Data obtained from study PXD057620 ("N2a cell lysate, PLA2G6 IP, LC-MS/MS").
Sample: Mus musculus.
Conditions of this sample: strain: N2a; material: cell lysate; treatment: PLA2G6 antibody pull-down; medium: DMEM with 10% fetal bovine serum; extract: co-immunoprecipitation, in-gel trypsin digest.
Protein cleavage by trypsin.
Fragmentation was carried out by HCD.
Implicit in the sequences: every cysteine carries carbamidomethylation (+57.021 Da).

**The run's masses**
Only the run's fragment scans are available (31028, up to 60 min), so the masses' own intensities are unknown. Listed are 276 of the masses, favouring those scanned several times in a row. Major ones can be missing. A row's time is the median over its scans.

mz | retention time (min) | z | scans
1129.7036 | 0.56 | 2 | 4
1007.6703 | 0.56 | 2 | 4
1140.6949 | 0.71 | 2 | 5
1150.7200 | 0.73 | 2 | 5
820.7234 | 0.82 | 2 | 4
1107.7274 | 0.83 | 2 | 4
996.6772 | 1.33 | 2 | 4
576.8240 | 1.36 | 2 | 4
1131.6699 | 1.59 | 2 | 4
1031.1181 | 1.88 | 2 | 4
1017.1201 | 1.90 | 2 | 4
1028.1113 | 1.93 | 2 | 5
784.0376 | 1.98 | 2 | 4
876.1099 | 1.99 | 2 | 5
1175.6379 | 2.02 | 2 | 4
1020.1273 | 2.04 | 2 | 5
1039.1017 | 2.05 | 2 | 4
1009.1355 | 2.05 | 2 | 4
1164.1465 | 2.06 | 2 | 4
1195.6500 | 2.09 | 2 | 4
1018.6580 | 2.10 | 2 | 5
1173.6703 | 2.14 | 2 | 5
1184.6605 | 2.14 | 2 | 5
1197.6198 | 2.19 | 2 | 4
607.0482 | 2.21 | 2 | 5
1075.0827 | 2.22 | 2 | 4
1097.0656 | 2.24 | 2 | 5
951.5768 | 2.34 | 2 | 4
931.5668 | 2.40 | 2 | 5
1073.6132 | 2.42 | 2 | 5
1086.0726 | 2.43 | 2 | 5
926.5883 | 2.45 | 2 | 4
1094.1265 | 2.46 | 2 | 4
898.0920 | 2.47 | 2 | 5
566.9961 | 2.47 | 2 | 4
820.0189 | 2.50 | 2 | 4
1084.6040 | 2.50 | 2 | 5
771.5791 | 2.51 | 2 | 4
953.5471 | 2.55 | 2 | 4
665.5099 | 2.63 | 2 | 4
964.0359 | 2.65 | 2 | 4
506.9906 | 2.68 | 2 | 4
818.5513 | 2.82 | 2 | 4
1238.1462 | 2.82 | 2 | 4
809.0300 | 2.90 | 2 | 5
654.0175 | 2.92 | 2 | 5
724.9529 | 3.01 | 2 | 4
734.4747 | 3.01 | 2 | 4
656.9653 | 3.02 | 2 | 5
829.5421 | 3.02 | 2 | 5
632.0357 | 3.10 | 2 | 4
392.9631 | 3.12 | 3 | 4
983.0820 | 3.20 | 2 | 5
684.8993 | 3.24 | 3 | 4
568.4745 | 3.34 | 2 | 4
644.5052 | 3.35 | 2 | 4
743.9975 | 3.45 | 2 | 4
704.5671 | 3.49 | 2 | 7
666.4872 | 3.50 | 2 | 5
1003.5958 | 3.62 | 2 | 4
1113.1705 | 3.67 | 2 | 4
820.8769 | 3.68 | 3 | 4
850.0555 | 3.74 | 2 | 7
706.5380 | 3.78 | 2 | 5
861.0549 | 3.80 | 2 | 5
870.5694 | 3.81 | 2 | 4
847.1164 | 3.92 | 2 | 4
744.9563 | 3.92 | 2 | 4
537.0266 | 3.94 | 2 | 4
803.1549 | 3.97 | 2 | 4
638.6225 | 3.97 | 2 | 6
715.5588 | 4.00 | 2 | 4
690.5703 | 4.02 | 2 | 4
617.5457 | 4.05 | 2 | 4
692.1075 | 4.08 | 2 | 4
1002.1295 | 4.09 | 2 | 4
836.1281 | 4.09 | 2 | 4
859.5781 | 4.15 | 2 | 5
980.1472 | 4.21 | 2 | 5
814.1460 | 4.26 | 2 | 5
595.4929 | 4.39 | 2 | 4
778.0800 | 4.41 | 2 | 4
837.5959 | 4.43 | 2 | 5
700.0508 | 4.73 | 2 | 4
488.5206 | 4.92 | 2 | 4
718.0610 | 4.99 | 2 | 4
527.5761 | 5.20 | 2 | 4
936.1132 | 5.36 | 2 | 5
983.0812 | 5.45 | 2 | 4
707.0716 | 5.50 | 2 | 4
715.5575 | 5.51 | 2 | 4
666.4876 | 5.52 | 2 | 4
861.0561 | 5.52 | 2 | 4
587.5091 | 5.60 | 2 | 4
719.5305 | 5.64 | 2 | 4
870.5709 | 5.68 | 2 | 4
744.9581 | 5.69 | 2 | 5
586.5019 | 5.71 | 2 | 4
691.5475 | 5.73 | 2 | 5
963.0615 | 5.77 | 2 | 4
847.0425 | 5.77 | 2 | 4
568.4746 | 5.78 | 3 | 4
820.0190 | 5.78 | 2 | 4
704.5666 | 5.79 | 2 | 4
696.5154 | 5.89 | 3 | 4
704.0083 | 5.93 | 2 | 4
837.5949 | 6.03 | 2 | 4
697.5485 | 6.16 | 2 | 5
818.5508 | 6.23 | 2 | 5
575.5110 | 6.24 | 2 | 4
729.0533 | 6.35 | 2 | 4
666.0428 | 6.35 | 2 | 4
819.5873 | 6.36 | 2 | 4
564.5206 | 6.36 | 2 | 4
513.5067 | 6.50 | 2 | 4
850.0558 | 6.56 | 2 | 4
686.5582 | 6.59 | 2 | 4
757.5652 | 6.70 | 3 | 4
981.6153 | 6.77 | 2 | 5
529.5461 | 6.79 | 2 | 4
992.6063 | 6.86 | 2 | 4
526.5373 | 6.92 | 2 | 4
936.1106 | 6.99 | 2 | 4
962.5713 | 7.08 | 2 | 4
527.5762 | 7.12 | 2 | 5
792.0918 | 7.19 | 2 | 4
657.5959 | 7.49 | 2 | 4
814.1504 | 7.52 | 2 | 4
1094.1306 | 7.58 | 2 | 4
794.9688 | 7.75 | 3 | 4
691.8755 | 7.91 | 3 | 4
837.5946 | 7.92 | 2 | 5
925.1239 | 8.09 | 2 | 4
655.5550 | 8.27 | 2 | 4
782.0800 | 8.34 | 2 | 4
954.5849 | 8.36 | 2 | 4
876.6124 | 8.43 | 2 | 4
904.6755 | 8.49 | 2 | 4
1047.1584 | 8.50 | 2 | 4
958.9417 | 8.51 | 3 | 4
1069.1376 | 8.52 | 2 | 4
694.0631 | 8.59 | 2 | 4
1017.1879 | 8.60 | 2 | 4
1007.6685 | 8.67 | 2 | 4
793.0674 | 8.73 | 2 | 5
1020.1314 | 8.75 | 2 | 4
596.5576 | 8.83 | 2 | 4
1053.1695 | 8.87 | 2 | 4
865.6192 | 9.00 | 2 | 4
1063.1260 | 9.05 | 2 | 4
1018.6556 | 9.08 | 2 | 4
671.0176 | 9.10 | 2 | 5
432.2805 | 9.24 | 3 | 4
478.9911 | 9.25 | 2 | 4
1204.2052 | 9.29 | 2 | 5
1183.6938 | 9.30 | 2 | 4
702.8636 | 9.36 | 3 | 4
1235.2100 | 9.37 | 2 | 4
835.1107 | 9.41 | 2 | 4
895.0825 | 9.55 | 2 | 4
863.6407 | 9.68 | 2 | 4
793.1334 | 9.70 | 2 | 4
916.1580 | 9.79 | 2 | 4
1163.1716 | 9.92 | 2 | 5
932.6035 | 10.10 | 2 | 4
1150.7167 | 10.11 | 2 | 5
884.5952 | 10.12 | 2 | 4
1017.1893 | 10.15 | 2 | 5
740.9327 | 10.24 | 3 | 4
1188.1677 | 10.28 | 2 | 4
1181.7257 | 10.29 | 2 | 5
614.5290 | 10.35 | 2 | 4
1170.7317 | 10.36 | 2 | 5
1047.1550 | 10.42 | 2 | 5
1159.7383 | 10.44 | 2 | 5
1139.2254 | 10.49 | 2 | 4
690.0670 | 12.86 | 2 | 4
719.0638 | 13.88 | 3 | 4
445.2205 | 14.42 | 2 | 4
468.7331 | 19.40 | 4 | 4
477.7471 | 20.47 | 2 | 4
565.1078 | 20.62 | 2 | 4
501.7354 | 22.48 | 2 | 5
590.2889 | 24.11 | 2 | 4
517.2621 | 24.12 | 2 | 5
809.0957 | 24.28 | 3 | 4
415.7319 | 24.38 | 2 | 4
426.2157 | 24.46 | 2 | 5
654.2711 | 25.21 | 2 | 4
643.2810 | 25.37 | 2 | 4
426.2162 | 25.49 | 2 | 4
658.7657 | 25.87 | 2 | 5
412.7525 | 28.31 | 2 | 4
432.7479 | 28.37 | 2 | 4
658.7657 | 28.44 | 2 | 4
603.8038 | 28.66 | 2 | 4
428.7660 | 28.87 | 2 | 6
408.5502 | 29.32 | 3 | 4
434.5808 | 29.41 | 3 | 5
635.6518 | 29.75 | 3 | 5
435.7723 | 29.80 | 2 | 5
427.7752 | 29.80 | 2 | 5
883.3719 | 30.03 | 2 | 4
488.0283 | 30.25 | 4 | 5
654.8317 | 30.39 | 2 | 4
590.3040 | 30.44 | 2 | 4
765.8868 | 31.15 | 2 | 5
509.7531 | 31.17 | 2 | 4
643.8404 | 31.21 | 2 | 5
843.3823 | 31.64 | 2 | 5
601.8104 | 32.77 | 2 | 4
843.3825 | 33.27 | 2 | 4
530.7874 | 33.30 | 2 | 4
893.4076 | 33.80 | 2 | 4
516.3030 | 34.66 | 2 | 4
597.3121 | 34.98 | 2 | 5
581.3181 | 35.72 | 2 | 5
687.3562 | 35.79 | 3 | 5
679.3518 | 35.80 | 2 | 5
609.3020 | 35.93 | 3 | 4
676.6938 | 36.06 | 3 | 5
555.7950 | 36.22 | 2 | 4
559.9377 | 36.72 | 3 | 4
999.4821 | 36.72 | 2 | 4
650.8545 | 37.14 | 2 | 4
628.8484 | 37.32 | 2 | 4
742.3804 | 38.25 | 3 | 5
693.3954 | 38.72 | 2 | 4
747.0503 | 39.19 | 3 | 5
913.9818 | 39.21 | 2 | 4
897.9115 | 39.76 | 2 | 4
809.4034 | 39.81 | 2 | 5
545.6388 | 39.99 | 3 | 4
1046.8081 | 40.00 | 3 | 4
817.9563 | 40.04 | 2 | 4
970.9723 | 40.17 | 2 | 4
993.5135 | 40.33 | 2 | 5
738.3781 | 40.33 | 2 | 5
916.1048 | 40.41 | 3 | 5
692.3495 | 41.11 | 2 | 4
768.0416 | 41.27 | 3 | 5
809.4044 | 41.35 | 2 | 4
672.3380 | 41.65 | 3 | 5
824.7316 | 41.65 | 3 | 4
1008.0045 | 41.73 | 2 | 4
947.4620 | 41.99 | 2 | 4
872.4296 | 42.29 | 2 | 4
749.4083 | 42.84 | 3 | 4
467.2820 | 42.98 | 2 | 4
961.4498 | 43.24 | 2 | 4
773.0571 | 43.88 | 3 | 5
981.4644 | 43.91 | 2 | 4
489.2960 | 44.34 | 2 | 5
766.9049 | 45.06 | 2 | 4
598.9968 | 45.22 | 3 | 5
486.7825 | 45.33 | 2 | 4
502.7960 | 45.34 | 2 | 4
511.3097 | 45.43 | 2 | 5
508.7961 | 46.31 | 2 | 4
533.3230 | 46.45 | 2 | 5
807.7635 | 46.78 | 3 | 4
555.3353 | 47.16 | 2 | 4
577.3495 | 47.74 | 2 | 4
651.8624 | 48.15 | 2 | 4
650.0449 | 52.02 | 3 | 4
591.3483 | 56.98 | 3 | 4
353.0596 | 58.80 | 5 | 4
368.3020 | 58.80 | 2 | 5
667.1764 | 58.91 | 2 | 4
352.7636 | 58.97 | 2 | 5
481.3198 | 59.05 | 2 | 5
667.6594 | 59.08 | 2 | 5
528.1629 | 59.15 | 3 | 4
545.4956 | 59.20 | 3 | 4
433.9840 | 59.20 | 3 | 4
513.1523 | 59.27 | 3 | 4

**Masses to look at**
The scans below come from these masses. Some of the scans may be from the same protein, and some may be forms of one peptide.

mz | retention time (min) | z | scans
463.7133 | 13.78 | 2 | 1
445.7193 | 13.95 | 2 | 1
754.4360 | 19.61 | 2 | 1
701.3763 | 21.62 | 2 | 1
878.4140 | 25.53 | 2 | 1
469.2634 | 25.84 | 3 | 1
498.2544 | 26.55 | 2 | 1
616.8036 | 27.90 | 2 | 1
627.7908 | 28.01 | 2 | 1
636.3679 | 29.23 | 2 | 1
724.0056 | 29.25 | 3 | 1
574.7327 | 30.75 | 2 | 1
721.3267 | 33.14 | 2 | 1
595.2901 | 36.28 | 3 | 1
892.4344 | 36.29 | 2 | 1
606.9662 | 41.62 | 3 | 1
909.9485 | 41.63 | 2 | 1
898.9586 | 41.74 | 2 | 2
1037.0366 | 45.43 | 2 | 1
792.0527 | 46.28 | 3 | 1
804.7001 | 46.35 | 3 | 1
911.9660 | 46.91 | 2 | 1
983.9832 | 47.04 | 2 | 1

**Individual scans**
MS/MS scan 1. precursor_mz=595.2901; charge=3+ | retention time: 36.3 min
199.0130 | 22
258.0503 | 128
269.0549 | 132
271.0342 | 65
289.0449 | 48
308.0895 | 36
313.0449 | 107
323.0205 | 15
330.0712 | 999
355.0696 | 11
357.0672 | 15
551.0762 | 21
Interpreted peaks: -
Peptide call: unidentified

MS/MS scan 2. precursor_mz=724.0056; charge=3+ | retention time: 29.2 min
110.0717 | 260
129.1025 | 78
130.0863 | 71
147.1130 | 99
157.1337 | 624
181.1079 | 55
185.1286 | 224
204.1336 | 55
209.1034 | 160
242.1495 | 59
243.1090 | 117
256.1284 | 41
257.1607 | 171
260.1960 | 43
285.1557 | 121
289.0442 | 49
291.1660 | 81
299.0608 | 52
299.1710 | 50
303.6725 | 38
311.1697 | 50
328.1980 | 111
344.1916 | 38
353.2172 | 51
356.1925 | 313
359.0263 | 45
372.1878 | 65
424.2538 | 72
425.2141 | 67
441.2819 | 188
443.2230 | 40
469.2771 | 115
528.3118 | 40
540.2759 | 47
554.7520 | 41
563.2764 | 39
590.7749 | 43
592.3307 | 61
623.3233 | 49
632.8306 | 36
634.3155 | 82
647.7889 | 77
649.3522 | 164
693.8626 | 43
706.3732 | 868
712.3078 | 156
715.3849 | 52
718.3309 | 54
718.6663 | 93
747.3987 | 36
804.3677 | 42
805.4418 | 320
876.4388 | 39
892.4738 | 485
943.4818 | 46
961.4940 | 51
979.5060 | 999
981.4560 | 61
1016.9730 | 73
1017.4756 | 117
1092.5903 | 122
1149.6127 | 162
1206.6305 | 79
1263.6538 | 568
Interpreted peaks: y1 +K 147.1130, y2 +G 204.1336, y3 +S 291.1660, y6 +NSA 563.2764, y7 +A 634.3155, y8 +I 747.3987, y9 +E 876.4388, y18^2+ 981.4560, y19^2+ +A 1016.9730, b2 +HA 209.1034, b9^2+ 554.7520, b11^2+ +AD 647.7889, b12^2+ +E 712.3078, b14^2+ +IA 804.3677, y1-18 129.1025, y1-17 130.0863, y4-18 344.1916, a2 181.1079, precursor-17^3+ 718.3309, imm(H) 110.0717, precursor-17^3+ 13C 718.6663, y19^2+ 13C 1017.4756
Peptide call: HAEQERDELADEIANSASGK [99%]
Source protein: Myosin-10 (Myh10, Q61879)

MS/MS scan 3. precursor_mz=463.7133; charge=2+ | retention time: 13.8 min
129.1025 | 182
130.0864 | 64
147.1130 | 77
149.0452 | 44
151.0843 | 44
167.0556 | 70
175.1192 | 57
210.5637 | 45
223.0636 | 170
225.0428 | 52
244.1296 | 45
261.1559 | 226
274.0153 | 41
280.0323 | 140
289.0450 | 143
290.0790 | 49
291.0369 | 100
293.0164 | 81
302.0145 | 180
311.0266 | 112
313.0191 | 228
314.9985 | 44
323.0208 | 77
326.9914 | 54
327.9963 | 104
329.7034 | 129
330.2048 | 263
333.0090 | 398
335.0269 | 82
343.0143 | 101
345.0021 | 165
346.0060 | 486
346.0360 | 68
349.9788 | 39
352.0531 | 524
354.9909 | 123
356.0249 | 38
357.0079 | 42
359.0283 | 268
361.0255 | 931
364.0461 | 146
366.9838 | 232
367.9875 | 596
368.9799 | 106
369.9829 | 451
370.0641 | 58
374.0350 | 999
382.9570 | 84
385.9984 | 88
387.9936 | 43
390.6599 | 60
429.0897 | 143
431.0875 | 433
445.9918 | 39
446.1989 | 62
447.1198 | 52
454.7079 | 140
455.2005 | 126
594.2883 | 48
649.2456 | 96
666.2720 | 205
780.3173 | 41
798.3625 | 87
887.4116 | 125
Interpreted peaks: y1 +K 147.1130, y2 +N 261.1559, y7 798.3625, b6 666.2720, b7 +N 780.3173, y1-18 129.1025, y1-17 130.0864, y2-17 244.1296, b6-17 649.2456, precursor-18^2+ 454.7079, precursor-17^2+ 455.2005
Peptide call: QGLETDNK with a sodium ion in place of a proton (+21.982 Da) (unlocalised) [30%]
Source protein: Myosin-10 (Myh10, Q61879), if the peptide is right

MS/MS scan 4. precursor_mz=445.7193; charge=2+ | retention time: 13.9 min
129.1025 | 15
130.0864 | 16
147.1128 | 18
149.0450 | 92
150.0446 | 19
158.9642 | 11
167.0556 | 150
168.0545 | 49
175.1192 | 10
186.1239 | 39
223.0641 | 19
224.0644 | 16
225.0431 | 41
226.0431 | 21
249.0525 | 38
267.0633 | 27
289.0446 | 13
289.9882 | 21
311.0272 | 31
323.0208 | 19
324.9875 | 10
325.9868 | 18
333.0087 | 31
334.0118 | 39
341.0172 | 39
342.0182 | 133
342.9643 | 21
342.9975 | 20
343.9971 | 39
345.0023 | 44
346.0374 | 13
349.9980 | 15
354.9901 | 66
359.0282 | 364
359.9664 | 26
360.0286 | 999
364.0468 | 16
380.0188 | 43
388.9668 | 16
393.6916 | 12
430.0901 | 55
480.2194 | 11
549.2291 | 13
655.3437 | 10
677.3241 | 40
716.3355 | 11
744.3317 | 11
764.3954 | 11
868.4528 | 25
Interpreted peaks: -
Peptide call: unassigned

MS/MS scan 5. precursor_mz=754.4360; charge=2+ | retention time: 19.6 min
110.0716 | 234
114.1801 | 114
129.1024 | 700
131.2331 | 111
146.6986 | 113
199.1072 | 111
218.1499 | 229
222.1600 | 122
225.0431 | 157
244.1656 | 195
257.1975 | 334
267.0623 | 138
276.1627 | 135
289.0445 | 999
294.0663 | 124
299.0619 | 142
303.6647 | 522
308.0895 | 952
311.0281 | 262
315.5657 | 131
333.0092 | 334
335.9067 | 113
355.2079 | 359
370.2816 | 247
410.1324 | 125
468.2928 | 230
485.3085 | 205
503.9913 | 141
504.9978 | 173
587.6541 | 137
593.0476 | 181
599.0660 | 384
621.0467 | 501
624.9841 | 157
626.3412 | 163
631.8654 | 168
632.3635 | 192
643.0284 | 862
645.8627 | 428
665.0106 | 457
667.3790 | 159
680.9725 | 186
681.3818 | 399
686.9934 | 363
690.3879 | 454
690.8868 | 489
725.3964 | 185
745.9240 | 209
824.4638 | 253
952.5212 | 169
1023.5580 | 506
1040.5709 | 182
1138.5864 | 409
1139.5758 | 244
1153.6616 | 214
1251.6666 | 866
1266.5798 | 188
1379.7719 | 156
Interpreted peaks: y2 +AK 218.1499, y3 +H 355.2079, y4 +L 468.2928, y6 +QE 725.3964, y7 +V 824.4638, y8 +Q 952.5212, y9 +A 1023.5580, y10 +D 1138.5864, y11 +L 1251.6666, y11^2+ 626.3412, y12 +K 1379.7719, y12^2+ 690.3879, b2 +KK 257.1975, b3 +L 370.2816, b4 +D 485.3085, b9 1040.5709, b10 +L 1153.6616, b11^2+ +H 645.8627, b12^2+ +A 681.3818, y1-18 129.1024, b6-17 667.3790, precursor-17^2+ 745.9240, imm(H) 110.0716, y12^2+ 13C 690.8868
Peptide call: KKLDAQVQELHAK [99%]
Source protein: Myosin-10 (Myh10, Q61879)

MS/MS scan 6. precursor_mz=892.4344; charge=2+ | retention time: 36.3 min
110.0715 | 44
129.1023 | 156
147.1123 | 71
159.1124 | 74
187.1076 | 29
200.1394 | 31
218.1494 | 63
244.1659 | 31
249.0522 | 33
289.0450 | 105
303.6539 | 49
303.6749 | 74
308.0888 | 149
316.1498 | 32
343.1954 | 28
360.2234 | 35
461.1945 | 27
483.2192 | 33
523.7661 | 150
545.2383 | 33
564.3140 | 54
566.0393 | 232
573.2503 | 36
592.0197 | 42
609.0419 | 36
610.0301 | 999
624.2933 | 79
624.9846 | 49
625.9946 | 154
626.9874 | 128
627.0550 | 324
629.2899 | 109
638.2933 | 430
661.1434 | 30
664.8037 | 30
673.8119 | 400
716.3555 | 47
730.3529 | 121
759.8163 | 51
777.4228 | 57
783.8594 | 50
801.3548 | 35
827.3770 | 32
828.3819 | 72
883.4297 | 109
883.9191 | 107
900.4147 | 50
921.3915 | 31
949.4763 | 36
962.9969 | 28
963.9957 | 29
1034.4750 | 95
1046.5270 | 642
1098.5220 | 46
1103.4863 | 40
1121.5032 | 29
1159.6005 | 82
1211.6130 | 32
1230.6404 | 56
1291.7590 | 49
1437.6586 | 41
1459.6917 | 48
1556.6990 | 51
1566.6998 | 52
Interpreted peaks: y1 +K 147.1123, y2 +A 218.1494, y7 827.3770, y10 +GTI 1098.5220, y11 +L 1211.6130, y14 +DDD 1556.6990, y15^2+ +V 828.3819, b3 +KVD 343.1954, b5 +DD 573.2503, b13 1437.6586, b14 +E 1566.6998, b14^2+ 783.8594, y1-18 129.1023, y2-18 200.1394, precursor-18^2+ 883.4297, precursor-17^2+ 883.9191
Peptide call: KVDDDLGTIESLEEAK + a sodium ion in place of a proton (+21.982 Da) (site open) [40%]
Source protein: Myosin-10 (Myh10, Q61879), if the peptide is right

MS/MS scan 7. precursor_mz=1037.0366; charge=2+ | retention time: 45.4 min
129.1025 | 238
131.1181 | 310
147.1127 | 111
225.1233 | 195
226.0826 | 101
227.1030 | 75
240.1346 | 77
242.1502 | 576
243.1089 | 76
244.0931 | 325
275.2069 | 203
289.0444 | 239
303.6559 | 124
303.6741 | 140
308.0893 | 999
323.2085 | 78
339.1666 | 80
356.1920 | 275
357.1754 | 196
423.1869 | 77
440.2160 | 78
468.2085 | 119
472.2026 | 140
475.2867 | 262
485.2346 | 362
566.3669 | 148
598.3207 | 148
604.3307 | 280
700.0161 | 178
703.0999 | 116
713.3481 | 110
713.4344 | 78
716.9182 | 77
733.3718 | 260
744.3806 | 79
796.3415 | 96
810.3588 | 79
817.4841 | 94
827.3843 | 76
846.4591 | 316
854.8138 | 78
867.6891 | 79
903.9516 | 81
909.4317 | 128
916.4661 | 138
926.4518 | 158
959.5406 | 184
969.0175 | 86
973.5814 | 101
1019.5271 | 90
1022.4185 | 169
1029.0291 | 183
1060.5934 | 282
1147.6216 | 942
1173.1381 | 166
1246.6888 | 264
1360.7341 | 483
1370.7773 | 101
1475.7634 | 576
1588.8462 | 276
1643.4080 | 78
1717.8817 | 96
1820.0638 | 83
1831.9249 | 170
Interpreted peaks: y1 +K 147.1127, y2 +K 275.2069, y4 +AE 475.2867, y5 +E 604.3307, y6 +E 733.3718, y7 +L 846.4591, y8 +L 959.5406, y9 +T 1060.5934, y10 +S 1147.6216, y11 +V 1246.6888, y12 +N 1360.7341, y13 +D 1475.7634, y14 +L 1588.8462, y15 +E 1717.8817, y16 +N 1831.9249, y16^2+ 916.4661, b2 +LQ 242.1502, b3 +N 356.1920, b4 +E 485.2346, b5 +L 598.3207, b6 +D 713.3481, b7 +N 827.3843, b8 +V 926.4518, y1-18 129.1025, b2-17 225.1233, b3-17 339.1666, b4-17 468.2085, b7-17 810.3588, b8-17 909.4317, internal-NE-18 226.0826, internal-QN 243.1089, internal-NE 244.0931, internal-NEL 357.1754, internal-NELD 472.2026
Peptide call: LQNELDNVSTLLEEAEKK [99%]
Source protein: Myosin-10 (Myh10, Q61879)

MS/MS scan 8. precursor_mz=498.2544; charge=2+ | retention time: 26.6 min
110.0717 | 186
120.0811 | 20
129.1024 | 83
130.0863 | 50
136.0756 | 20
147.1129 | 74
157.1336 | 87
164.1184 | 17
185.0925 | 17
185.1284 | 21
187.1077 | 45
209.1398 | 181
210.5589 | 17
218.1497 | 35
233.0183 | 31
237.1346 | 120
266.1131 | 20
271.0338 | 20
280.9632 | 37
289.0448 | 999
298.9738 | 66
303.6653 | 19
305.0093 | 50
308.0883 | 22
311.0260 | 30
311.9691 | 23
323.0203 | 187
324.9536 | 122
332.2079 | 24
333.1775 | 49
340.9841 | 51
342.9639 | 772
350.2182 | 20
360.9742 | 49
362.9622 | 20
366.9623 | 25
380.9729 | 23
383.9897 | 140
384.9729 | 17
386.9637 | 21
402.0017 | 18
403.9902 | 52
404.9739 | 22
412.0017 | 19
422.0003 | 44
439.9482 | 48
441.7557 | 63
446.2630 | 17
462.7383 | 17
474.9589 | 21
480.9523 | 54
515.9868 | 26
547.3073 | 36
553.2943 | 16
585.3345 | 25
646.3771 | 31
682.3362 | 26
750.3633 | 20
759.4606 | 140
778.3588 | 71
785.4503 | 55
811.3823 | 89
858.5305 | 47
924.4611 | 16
Interpreted peaks: y1 +K 147.1129, y2 +A 218.1497, y5 +ALE[Cation:Na] 553.2943, y6 +E 682.3362, y7 +E 811.3823, y8 +L 924.4611, y8^2+ 462.7383, b2 +AL 185.1284, b7 778.3588, y1-18 129.1024, y1-17 130.0863, a2 157.1336, a7 750.3633
Peptide call: ALEEALEAK plus a sodium ion in place of a proton (+21.982 Da), site not determined [40%]
Source protein: Myosin-10 (Myh10, Q61879) (or a close relative), if the peptide is right

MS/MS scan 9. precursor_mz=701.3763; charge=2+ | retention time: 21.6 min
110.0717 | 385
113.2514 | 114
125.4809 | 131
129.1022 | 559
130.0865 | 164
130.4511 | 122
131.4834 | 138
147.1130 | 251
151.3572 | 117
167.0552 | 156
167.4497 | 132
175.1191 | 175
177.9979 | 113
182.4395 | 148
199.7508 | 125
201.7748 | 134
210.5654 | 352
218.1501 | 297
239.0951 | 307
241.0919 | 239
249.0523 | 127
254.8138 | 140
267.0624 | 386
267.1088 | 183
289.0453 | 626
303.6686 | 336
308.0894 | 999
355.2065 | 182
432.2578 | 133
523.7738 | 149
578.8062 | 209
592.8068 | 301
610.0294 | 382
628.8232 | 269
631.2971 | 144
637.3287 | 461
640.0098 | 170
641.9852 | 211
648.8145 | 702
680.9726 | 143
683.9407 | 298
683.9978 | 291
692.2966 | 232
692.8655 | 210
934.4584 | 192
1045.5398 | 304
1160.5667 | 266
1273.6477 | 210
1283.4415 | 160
Compared with scan 5, this peptide measures about 106.12 Da lighter. Recurring here: scan 5's y2 and y3. Shifted by that mass, divided by the ion's charge: that scan's b9 to 934.4584 (b8 here), b11^2+ to 592.8068 (b10^2+ here), y12 to 1273.6477 (y11 here), y12^2+ to 637.3287 (y11^2+ here).
Interpreted peaks: y1 +K 147.1130, y2 +A 218.1501, y3 +H 355.2065, y9 1045.5398, y10 +D 1160.5667, y11 +L 1273.6477, y11^2+ 637.3287, b8 934.4584, b10^2+ +LH 592.8068, y1-18 129.1022, y1-17 130.0865, y11-17^2+ 628.8232, precursor-17^2+ 692.8655, imm(H) 110.0717
Peptide call: KLDAQVQELHAK plus a sodium ion in place of a proton (+21.982 Da), site not determined [90%]
Source protein: Myosin-10 (Myh10, Q61879)

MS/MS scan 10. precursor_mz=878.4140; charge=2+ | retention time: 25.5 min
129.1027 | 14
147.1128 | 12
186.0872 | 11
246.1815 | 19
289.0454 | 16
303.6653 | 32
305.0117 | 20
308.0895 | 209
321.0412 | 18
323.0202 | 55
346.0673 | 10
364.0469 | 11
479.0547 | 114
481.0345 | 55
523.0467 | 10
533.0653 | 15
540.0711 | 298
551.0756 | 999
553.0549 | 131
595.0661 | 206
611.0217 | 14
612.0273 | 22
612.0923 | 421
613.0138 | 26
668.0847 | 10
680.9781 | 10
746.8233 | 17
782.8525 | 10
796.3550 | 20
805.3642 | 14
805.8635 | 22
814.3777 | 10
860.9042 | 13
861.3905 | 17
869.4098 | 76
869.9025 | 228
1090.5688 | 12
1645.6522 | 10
Interpreted peaks: y1 +K 147.1128, y2 +V 246.1815, y9 1090.5688, y14^2+ 814.3777, b2 +QG 186.0872, b14^2+ 805.3642, y1-18 129.1027, y14-17^2+ 805.8635, b13-18^2+ 746.8233, b14-18^2+ 796.3550, precursor-18^2+ 869.4098, precursor-17^2+ 869.9025
Peptide call: QGLETDNKELACEVK and a sodium ion in place of a proton (+21.982 Da), position not fixed by the fragments [40%]
Source protein: Myosin-10 (Myh10, Q61879), if the peptide is right

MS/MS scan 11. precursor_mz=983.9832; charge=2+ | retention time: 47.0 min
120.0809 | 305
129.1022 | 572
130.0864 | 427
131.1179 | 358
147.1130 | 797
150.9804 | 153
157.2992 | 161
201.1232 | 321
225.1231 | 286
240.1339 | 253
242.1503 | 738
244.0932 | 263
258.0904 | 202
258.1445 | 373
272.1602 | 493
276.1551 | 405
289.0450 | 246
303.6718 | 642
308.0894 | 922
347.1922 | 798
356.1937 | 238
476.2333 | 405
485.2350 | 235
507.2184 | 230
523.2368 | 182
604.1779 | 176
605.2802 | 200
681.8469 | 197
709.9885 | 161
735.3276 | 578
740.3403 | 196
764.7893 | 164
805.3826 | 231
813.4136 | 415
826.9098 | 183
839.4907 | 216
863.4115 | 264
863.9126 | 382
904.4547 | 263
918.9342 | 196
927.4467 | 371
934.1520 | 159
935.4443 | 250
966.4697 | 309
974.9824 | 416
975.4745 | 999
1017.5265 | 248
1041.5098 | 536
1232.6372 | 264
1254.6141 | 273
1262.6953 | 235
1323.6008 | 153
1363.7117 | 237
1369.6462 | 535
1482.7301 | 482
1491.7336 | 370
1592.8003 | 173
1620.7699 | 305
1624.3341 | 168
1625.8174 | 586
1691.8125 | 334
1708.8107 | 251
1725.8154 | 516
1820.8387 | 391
Relative to scan 7, the neutral mass is about 106.11 Da lighter. Shared peaks include that scan's b2, b3, b4 and y1. Shifted by that mass: scan 7's y7 to 740.3403 (y6 here), y10 to 1041.5098 (y9 here), y12 to 1254.6141 (y11 here), y13 to 1369.6462 (y12 here), y14 to 1482.7301 (y13 here).
Interpreted peaks: y1 +K 147.1130, y2 +E 276.1551, y3 +A 347.1922, y4 +E 476.2333, y6 +LE[Cation:Na] 740.3403, y9 +STL 1041.5098, y11 +NV 1254.6141, y12 +D 1369.6462, y13 +L 1482.7301, y15 +NE 1725.8154, y15^2+ 863.4115, y16^2+ +Q 927.4467, b2 +LQ 242.1503, b3 +N 356.1937, b4 +E 485.2350, b13 1491.7336, b14 +E 1620.7699, b15 +A 1691.8125, b16 +E 1820.8387, y1-18 129.1022, y1-17 130.0864, y2-18 258.1445, y16-17^2+ 918.9342, b2-17 225.1231, precursor-18^2+ 974.9824, precursor-17^2+ 975.4745, internal-NE 244.0932, y15^2+ 13C 863.9126
Peptide call: LQNELDNVSTLLEEAEK, carrying a sodium ion in place of a proton (+21.982 Da) at an undetermined site [90%]
Source protein: Myosin-10 (Myh10, Q61879)

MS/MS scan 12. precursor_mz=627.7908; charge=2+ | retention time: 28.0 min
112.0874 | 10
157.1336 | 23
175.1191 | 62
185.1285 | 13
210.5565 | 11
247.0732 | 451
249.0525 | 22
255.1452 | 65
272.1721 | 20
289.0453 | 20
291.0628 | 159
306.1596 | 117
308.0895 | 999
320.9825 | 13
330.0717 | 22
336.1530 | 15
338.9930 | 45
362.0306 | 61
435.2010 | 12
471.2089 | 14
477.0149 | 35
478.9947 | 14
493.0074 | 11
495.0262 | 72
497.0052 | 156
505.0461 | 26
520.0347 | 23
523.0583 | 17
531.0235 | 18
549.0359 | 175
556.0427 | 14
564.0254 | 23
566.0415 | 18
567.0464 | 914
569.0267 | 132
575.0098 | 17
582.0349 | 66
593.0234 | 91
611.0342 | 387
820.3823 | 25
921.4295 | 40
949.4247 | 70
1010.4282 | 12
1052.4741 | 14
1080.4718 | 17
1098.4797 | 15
Interpreted peaks: y1 +R 175.1191, y2 +M 306.1596, y3 +E 435.2010, b2 +AL 185.1285, b3 +E[Cation:Na] 336.1530, b7 820.3823, b8 +E 949.4247, b9 +M 1080.4718, a2 157.1336, a8 921.4295, a9 1052.4741, imm(R-17) 112.0874
Peptide call: ALEQQVEEMR with a sodium ion in place of a proton (+21.982 Da) (unlocalised) [25%]
Source protein: Myosin-10 (Myh10, Q61879), if the peptide is right

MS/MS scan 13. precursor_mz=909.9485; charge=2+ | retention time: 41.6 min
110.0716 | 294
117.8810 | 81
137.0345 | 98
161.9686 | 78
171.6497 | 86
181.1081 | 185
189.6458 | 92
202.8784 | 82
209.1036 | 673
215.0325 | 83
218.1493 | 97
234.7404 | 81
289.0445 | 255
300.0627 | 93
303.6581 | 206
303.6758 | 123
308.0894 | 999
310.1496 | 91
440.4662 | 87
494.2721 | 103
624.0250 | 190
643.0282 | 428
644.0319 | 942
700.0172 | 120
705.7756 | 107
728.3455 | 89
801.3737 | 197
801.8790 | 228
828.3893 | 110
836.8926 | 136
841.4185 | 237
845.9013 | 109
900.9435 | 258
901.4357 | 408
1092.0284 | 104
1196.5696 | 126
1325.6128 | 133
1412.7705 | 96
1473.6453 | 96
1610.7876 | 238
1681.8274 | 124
Interpreted peaks: y2 +AK 218.1493, y10 1196.5696, y11 +E 1325.6128, y14 +TAL 1610.7876, y15 +A 1681.8274, y15^2+ 841.4185, b2 +HA 209.1036, b3 +T 310.1496, b5 +AL 494.2721, b14^2+ 801.3737, b15^2+ +A 836.8926, b13-18^2+ 728.3455, b15-17^2+ 828.3893, a2 181.1081, precursor-18^2+ 900.9435, precursor-17^2+ 901.4357, imm(H) 110.0716, b14^2+ 13C 801.8790
Peptide call: HATALEELSEQLEQAK and a sodium ion in place of a proton (+21.982 Da), position not fixed by the fragments [40%]
Source protein: Myosin-10 (Myh10, Q61879), if the peptide is right

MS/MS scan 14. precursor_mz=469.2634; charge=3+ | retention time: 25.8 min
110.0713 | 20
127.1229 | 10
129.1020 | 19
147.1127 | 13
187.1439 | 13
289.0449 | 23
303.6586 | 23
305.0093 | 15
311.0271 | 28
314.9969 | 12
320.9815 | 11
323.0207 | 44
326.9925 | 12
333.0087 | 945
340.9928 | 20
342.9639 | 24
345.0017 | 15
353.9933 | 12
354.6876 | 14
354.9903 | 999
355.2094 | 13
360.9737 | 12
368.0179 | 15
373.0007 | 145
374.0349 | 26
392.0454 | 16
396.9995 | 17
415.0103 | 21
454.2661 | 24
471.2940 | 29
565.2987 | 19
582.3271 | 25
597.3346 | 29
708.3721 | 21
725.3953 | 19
Interpreted peaks: y1 +K 147.1127, y3 +HA 355.2094, y5 +EL 597.3346, y6 +Q 725.3953, b4 454.2661, b5 +Q 582.3271, y1-18 129.1020, y6-17 708.3721, y6-17^2+ 354.6876, b5-17 565.2987, a1 127.1229, imm(H) 110.0713
Peptide call: [Delta:H(2)C(2)]-KLDAQVQELHAK [30%]
Source protein: Myosin-10 (Myh10, Q61879), if the peptide is right

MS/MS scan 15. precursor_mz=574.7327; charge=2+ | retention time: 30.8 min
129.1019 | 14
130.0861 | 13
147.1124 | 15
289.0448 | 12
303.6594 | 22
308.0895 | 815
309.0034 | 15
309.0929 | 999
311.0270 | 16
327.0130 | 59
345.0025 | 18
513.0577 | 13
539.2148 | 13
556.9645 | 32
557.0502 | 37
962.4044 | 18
Interpreted peaks: y1 +K 147.1124, y8 962.4044, y9^2+ +D 539.2148, y1-18 129.1019, y1-17 130.0861
Peptide call: ADMEDLMSSK + a sodium ion in place of a proton (+21.982 Da) (site open) [40%]
Source protein: Myosin-10 (Myh10, Q61879), if the peptide is right

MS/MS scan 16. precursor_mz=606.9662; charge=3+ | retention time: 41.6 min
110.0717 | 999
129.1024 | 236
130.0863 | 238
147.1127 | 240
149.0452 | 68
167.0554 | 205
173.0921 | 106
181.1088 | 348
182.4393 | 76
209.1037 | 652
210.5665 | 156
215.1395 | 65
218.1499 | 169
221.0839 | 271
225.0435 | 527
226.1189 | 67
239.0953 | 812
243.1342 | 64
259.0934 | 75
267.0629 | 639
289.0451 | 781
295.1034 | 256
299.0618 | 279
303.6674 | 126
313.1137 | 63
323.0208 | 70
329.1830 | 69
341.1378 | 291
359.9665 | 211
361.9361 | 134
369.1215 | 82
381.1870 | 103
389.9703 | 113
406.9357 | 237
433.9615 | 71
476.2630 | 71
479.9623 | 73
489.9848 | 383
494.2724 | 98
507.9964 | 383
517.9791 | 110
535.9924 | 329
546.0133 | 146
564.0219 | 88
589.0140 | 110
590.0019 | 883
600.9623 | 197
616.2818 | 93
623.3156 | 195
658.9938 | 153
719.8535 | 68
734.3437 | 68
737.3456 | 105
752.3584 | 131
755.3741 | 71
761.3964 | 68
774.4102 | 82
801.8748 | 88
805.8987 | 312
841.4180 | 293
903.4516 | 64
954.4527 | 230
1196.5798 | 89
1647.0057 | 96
Interpreted peaks: y1 +K 147.1127, y2 +A 218.1499, y8 954.4527, y10 +EL 1196.5798, y12^2+ +LE 719.8535, y13^2+ +A 755.3741, y14^2+ +T 805.8987, y15^2+ +A 841.4180, b2 +HA 209.1037, b4 +TA 381.1870, b5 +L 494.2724, b6 +E 623.3156, b7 +E 752.3584, b13^2+ 737.3456, y1-18 129.1024, y1-17 130.0863, y3-17 329.1830, b5-18 476.2630, b7-18 734.3437, a2 181.1088, precursor-18^3+ 600.9623, imm(H) 110.0717
Peptide call: HATALEELSEQLEQAK + a sodium ion in place of a proton (+21.982 Da) (site open) [90%]
Source protein: Myosin-10 (Myh10, Q61879)

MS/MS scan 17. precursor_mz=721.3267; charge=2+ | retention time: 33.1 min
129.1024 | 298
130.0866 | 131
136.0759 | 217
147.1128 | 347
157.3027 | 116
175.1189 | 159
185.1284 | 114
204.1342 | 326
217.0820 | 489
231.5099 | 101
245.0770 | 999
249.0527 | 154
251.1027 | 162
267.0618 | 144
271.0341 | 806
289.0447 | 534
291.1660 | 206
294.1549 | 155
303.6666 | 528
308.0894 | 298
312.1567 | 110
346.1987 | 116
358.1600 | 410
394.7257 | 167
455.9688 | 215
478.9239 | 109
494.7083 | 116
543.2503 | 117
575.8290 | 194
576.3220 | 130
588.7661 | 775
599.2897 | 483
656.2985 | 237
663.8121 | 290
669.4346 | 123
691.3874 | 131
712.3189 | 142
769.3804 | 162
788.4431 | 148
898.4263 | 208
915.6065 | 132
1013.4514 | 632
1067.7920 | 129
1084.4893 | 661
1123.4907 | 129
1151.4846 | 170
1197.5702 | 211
Interpreted peaks: -
Peptide call: none found

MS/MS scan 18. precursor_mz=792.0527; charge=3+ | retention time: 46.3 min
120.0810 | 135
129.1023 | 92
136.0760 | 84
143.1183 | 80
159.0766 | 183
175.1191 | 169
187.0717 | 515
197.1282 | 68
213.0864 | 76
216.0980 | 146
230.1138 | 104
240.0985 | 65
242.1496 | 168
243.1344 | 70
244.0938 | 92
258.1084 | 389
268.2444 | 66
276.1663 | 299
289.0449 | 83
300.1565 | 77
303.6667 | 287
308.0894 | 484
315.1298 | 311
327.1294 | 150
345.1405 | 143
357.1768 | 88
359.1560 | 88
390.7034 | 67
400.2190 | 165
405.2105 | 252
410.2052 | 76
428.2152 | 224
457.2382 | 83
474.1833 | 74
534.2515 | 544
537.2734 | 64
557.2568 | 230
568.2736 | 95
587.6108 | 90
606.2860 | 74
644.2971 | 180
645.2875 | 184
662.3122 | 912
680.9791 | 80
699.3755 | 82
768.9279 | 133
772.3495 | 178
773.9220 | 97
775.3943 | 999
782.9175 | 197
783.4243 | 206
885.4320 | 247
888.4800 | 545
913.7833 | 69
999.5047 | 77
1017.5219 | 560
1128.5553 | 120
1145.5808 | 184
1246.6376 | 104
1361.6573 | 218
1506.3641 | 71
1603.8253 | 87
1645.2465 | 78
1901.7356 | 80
Interpreted peaks: y1 +R 175.1191, y2 +T 276.1663, y3 +E 405.2105, y4 +E 534.2515, y5 +Q 662.3122, y6 +L 775.3943, y7 +L 888.4800, y8 +E 1017.5219, y9 +Q 1145.5808, y10 +T 1246.6376, y11 +D 1361.6573, b2 +DA 187.0717, b3 +A 258.1084, b4 +G 315.1298, b5 +L 428.2152, b6 +E 557.2568, b8 +SQ 772.3495, b9 +L 885.4320, y5-17 645.2875, y8-18 999.5047, y9-17 1128.5553, b3-18 240.0985, b5-18 410.2052, a2 159.0766, a3 230.1138, a5 400.2190, internal-SQ 216.0980, internal-QL 242.1496, internal-LE 243.1344, internal-QD 244.0938, internal-GLE 300.1565, internal-ESQ-18 327.1294, internal-ESQ 345.1405, internal-LQD 357.1768, internal-TQE 359.1560, internal-SQLQ 457.2382, internal-DTQE 474.1833
Peptide call: DAAGLESQLQDTQELLQEETR [99%]
Source protein: Myosin-10 (Myh10, Q61879)

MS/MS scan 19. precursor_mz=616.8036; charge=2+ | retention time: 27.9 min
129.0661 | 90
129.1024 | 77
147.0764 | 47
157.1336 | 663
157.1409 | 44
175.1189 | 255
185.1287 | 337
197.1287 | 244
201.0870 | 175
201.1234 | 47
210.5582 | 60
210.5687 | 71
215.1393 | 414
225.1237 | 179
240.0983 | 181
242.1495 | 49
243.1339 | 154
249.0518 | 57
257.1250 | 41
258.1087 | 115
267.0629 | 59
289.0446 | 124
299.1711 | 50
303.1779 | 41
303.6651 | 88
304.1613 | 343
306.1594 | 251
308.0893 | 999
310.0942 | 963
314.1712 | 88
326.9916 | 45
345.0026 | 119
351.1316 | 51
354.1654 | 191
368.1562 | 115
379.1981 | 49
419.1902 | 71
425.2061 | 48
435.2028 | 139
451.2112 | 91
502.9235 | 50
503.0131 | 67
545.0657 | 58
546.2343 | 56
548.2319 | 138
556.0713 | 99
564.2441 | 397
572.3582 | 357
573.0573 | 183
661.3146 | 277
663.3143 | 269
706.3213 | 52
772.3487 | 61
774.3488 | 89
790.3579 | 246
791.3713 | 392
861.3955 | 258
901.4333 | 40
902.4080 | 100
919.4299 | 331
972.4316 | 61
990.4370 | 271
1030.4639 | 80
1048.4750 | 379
Interpreted peaks: y1 +R 175.1189, y2 +M 306.1594, y3 +E 435.2028, y4 +E 564.2441, y5 +V 663.3143, y6 +Q 791.3713, y7 +Q 919.4299, y8 +E 1048.4750, b2 +AL 185.1287, b3 +E 314.1712, y4-18 546.2343, y6-17 774.3488, y7-17 902.4080, y7-18^2+ 451.2112, y8-18 1030.4639, b4-17 425.2061, a2 157.1336
Peptide call: ALEQQVEEMR [99%]
Source protein: Myosin-10 (Myh10, Q61879)
Probable second peptide in the scan: ELEAELEDER/2 at m/z 616.79, with b2 243.1339, y2 304.1613, y3 419.1902, y4 548.2319, y5 661.3146, y6 790.3579, y7 861.3955, y8 990.4370

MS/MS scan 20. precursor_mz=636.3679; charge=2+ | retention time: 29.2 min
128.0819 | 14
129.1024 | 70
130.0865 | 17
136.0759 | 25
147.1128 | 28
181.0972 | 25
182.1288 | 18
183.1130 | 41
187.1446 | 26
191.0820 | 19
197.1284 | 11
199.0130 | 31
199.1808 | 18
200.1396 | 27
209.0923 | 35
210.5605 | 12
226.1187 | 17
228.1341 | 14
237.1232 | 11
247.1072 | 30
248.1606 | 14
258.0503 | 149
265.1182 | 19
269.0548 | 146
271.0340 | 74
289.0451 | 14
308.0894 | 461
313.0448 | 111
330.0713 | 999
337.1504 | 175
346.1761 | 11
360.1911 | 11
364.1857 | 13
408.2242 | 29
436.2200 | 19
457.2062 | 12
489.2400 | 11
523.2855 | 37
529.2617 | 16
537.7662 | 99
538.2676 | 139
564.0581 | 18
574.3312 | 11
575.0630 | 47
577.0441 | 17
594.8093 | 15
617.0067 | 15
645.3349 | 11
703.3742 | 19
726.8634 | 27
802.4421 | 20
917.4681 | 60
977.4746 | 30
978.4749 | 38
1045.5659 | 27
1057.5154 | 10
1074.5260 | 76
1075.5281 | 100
Interpreted peaks: y5 574.3312, y6 +E 703.3742, y7 +V 802.4421, y8 +D 917.4681, y9 +K 1045.5659, y9^2+ 523.2855, a2 199.1808
Peptide call: LLKDVEALSQR [90%]
Source protein: Myosin-10 (Myh10, Q61879)

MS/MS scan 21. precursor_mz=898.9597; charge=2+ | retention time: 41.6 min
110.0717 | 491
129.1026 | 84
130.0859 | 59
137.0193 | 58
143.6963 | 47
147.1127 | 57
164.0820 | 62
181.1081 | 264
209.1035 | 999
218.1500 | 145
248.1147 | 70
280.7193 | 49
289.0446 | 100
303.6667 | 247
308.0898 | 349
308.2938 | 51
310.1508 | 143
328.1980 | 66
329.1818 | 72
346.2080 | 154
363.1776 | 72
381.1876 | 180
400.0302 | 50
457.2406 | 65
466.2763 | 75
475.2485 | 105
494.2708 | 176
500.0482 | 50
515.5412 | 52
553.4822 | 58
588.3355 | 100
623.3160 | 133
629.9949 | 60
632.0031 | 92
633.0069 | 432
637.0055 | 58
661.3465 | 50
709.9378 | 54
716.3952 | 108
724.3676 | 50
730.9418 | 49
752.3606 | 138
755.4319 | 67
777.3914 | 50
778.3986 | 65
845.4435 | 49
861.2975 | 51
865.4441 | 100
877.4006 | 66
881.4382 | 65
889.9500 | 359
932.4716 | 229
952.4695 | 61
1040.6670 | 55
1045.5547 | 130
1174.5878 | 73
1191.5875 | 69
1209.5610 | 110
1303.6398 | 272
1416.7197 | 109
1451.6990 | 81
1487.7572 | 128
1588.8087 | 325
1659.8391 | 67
Against scan 16, the neutral mass is about 21.97 Da lighter. The peaks in common include scan 16's b2, b4, b5, b6, b7, y1 and y2. Shifted by that mass: scan 16's y8 to 932.4716, y10 to 1174.5878.
Interpreted peaks: y1 +K 147.1127, y2 +A 218.1500, y3 +Q 346.2080, y4 +E 475.2485, y5 +L 588.3355, y6 +Q 716.3952, y7 +E 845.4435, y8 +S 932.4716, y9 +L 1045.5547, y10 +E 1174.5878, y11 +E 1303.6398, y12 +L 1416.7197, y13 +A 1487.7572, y14 +T 1588.8087, y15 +A 1659.8391, b2 +HA 209.1035, b3 +T 310.1508, b4 +A 381.1876, b5 +L 494.2708, b6 +E 623.3160, b7 +E 752.3606, b8 +L 865.4441, b9 +S 952.4695, b11 +EQ 1209.5610, b13 +LE 1451.6990, y1-18 129.1026, y1-17 130.0859, y3-18 328.1980, y3-17 329.1818, y4-18 457.2406, b4-18 363.1776, a2 181.1081, a5 466.2763, precursor-18^2+ 889.9500, imm(H) 110.0717
Peptide call: HATALEELSEQLEQAK [99%]
Source protein: Myosin-10 (Myh10, Q61879)

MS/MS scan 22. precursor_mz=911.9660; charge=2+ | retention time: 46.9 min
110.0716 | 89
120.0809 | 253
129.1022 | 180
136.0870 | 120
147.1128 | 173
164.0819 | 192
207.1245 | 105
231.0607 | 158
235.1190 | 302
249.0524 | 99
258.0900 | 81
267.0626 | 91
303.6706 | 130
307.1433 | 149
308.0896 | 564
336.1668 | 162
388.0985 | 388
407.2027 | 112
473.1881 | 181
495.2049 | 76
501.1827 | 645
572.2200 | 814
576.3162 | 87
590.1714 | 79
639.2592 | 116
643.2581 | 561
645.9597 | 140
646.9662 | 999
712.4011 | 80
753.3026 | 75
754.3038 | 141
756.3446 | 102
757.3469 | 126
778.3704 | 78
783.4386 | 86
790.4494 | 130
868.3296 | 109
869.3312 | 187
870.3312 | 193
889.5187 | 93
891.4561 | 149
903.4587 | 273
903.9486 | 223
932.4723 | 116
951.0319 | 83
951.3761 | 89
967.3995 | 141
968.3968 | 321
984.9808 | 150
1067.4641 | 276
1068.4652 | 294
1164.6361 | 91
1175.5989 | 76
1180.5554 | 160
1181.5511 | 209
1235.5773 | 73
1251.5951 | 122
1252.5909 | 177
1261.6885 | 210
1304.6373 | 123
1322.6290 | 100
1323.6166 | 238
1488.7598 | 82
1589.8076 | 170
Compared with scan 21, this peptide measures about 26.01 Da heavier. Shared peaks include that scan's y1 and y8. Moved by the same mass: scan 21's b2 to 235.1190, b3 to 336.1668, b4 to 407.2027, b7 to 778.3704, b8 to 891.4561.
Interpreted peaks: y1 +K 147.1128, y8 932.4723, b1 +[Delta:H(2)C(2)]-H 164.0819, b2 +A 235.1190, b3 +T 336.1668, b4 +A 407.2027, b7 +LEE 778.3704, b8 +L 891.4561, y1-18 129.1022, a1 136.0870, a2 207.1245, imm(H) 110.0716
Peptide call: [Delta:H(2)C(2)]-HATALEELSEQLEQAK [60%]
Source protein: Myosin-10 (Myh10, Q61879), if the peptide is right

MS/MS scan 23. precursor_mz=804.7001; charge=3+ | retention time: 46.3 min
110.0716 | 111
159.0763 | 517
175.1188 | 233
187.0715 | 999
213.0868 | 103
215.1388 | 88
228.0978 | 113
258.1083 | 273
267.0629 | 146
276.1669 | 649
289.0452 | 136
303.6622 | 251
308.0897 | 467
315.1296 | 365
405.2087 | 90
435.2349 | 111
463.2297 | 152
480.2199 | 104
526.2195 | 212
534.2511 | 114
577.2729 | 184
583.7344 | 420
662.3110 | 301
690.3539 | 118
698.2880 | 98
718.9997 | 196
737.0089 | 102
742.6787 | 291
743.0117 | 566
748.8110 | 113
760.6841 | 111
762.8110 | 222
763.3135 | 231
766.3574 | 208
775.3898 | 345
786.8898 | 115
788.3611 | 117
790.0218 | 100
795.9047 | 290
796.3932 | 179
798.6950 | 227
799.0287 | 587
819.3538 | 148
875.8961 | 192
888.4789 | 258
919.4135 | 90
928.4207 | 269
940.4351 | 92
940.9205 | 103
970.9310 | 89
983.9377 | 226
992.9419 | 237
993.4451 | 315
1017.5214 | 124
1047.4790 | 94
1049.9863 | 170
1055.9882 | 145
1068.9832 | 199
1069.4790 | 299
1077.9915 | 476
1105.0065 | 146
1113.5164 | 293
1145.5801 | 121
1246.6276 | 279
Relative to scan 18, the neutral mass is about 37.94 Da heavier. Shared peaks include that scan's y3, y4, y5, y6, y7, y8, y9 and y10.
Interpreted peaks: y1 +R 175.1188, y2 +T 276.1669, y3 +E 405.2087, y4 +E 534.2511, y5 +Q 662.3110, y6 +L 775.3898, y7 +L 888.4789, y8 +E 1017.5214, y9 +Q 1145.5801, y10 +T 1246.6276, y15^2+ 928.4207, y16^2+ +E 992.9419, y18^2+ +GL 1077.9915, y18^3+ 718.9997, y19^2+ +A 1113.5164, y19^3+ 742.6787, y20^3+ +A 766.3574, b2 +DA 187.0715, b3 +A 258.1083, b4 +G 315.1296, y14-18^2+ 875.8961, y15-18^2+ 919.4135, y16-18^2+ 983.9377, y18-18^2+ 1068.9832, y18-17^2+ 1069.4790, y19-17^2+ 1105.0065, a2 159.0763, precursor-18^3+ 798.6950, precursor-17^3+ 799.0287, y19^3+ 13C 743.0117, y16^2+ 13C 993.4451
Peptide call: DAAGLESQLQDTQELLQEETR + a calcium ion in place of two protons (+37.947 Da) (site open) [90%]
Source protein: Myosin-10 (Myh10, Q61879)

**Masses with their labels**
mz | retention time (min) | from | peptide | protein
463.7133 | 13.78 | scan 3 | QGLETDNK + a sodium ion in place of a proton (+21.982 Da) (site open) (only a guess) | Myh10, if the peptide is right
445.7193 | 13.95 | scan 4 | unlabelled | -
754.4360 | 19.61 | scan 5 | KKLDAQVQELHAK | Myh10
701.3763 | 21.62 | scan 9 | KLDAQVQELHAK + a sodium ion in place of a proton (+21.982 Da) (site open) | Myh10
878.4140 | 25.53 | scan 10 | QGLETDNKELACEVK with a sodium ion in place of a proton (+21.982 Da); the site is not settled (only a guess) | Myh10, if the peptide is right
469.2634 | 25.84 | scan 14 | [Delta:H(2)C(2)]-KLDAQVQELHAK (only a guess) | Myh10, if the peptide is right
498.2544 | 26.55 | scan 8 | ALEEALEAK + a sodium ion in place of a proton (+21.982 Da) (site open) (only a guess) | Myh10 (or a close relative), if the peptide is right
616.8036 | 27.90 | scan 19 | ALEQQVEEMR | Myh10
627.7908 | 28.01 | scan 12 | ALEQQVEEMR plus a sodium ion in place of a proton (+21.982 Da), site not determined (only a guess) | Myh10, if the peptide is right
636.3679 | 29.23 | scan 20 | LLKDVEALSQR | Myh10
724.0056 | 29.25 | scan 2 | HAEQERDELADEIANSASGK | Myh10
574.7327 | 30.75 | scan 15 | ADMEDLMSSK + a sodium ion in place of a proton (+21.982 Da) (site open) (only a guess) | Myh10, if the peptide is right
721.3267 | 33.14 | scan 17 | unlabelled | -
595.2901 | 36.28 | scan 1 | unlabelled | -
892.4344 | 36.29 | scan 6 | KVDDDLGTIESLEEAK, carrying a sodium ion in place of a proton (+21.982 Da) at an undetermined site (only a guess) | Myh10, if the peptide is right
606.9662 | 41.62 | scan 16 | HATALEELSEQLEQAK with a sodium ion in place of a proton (+21.982 Da) (unlocalised) | Myh10
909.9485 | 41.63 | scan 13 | HATALEELSEQLEQAK plus a sodium ion in place of a proton (+21.982 Da), site not determined (only a guess) | Myh10, if the peptide is right
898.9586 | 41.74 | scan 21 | HATALEELSEQLEQAK | Myh10
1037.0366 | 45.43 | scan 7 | LQNELDNVSTLLEEAEKK | Myh10
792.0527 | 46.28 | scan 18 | DAAGLESQLQDTQELLQEETR | Myh10
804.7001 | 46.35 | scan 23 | DAAGLESQLQDTQELLQEETR, carrying a calcium ion in place of two protons (+37.947 Da) at an undetermined site | Myh10
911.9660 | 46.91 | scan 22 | [Delta:H(2)C(2)]-HATALEELSEQLEQAK (uncertain) | Myh10, if the peptide is right
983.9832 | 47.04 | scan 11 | LQNELDNVSTLLEEAEK and a sodium ion in place of a proton (+21.982 Da), position not fixed by the fragments | Myh10

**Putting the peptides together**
- Scans 2, 5, 7, 9, 11, 16, 18, 19, 20, 21 and 23: 9 peptides of Myosin-10 (Myh10, Q61879). These scans cover residues 1201-1216, 1255-1267, 1285-1302, 1309-1329, 1397-1407, 1536-1545 and 1705-1724 of its 1976 residues. Scans 3, 6, 8, 10, 12, 13, 14, 15 and 22 may belong here too.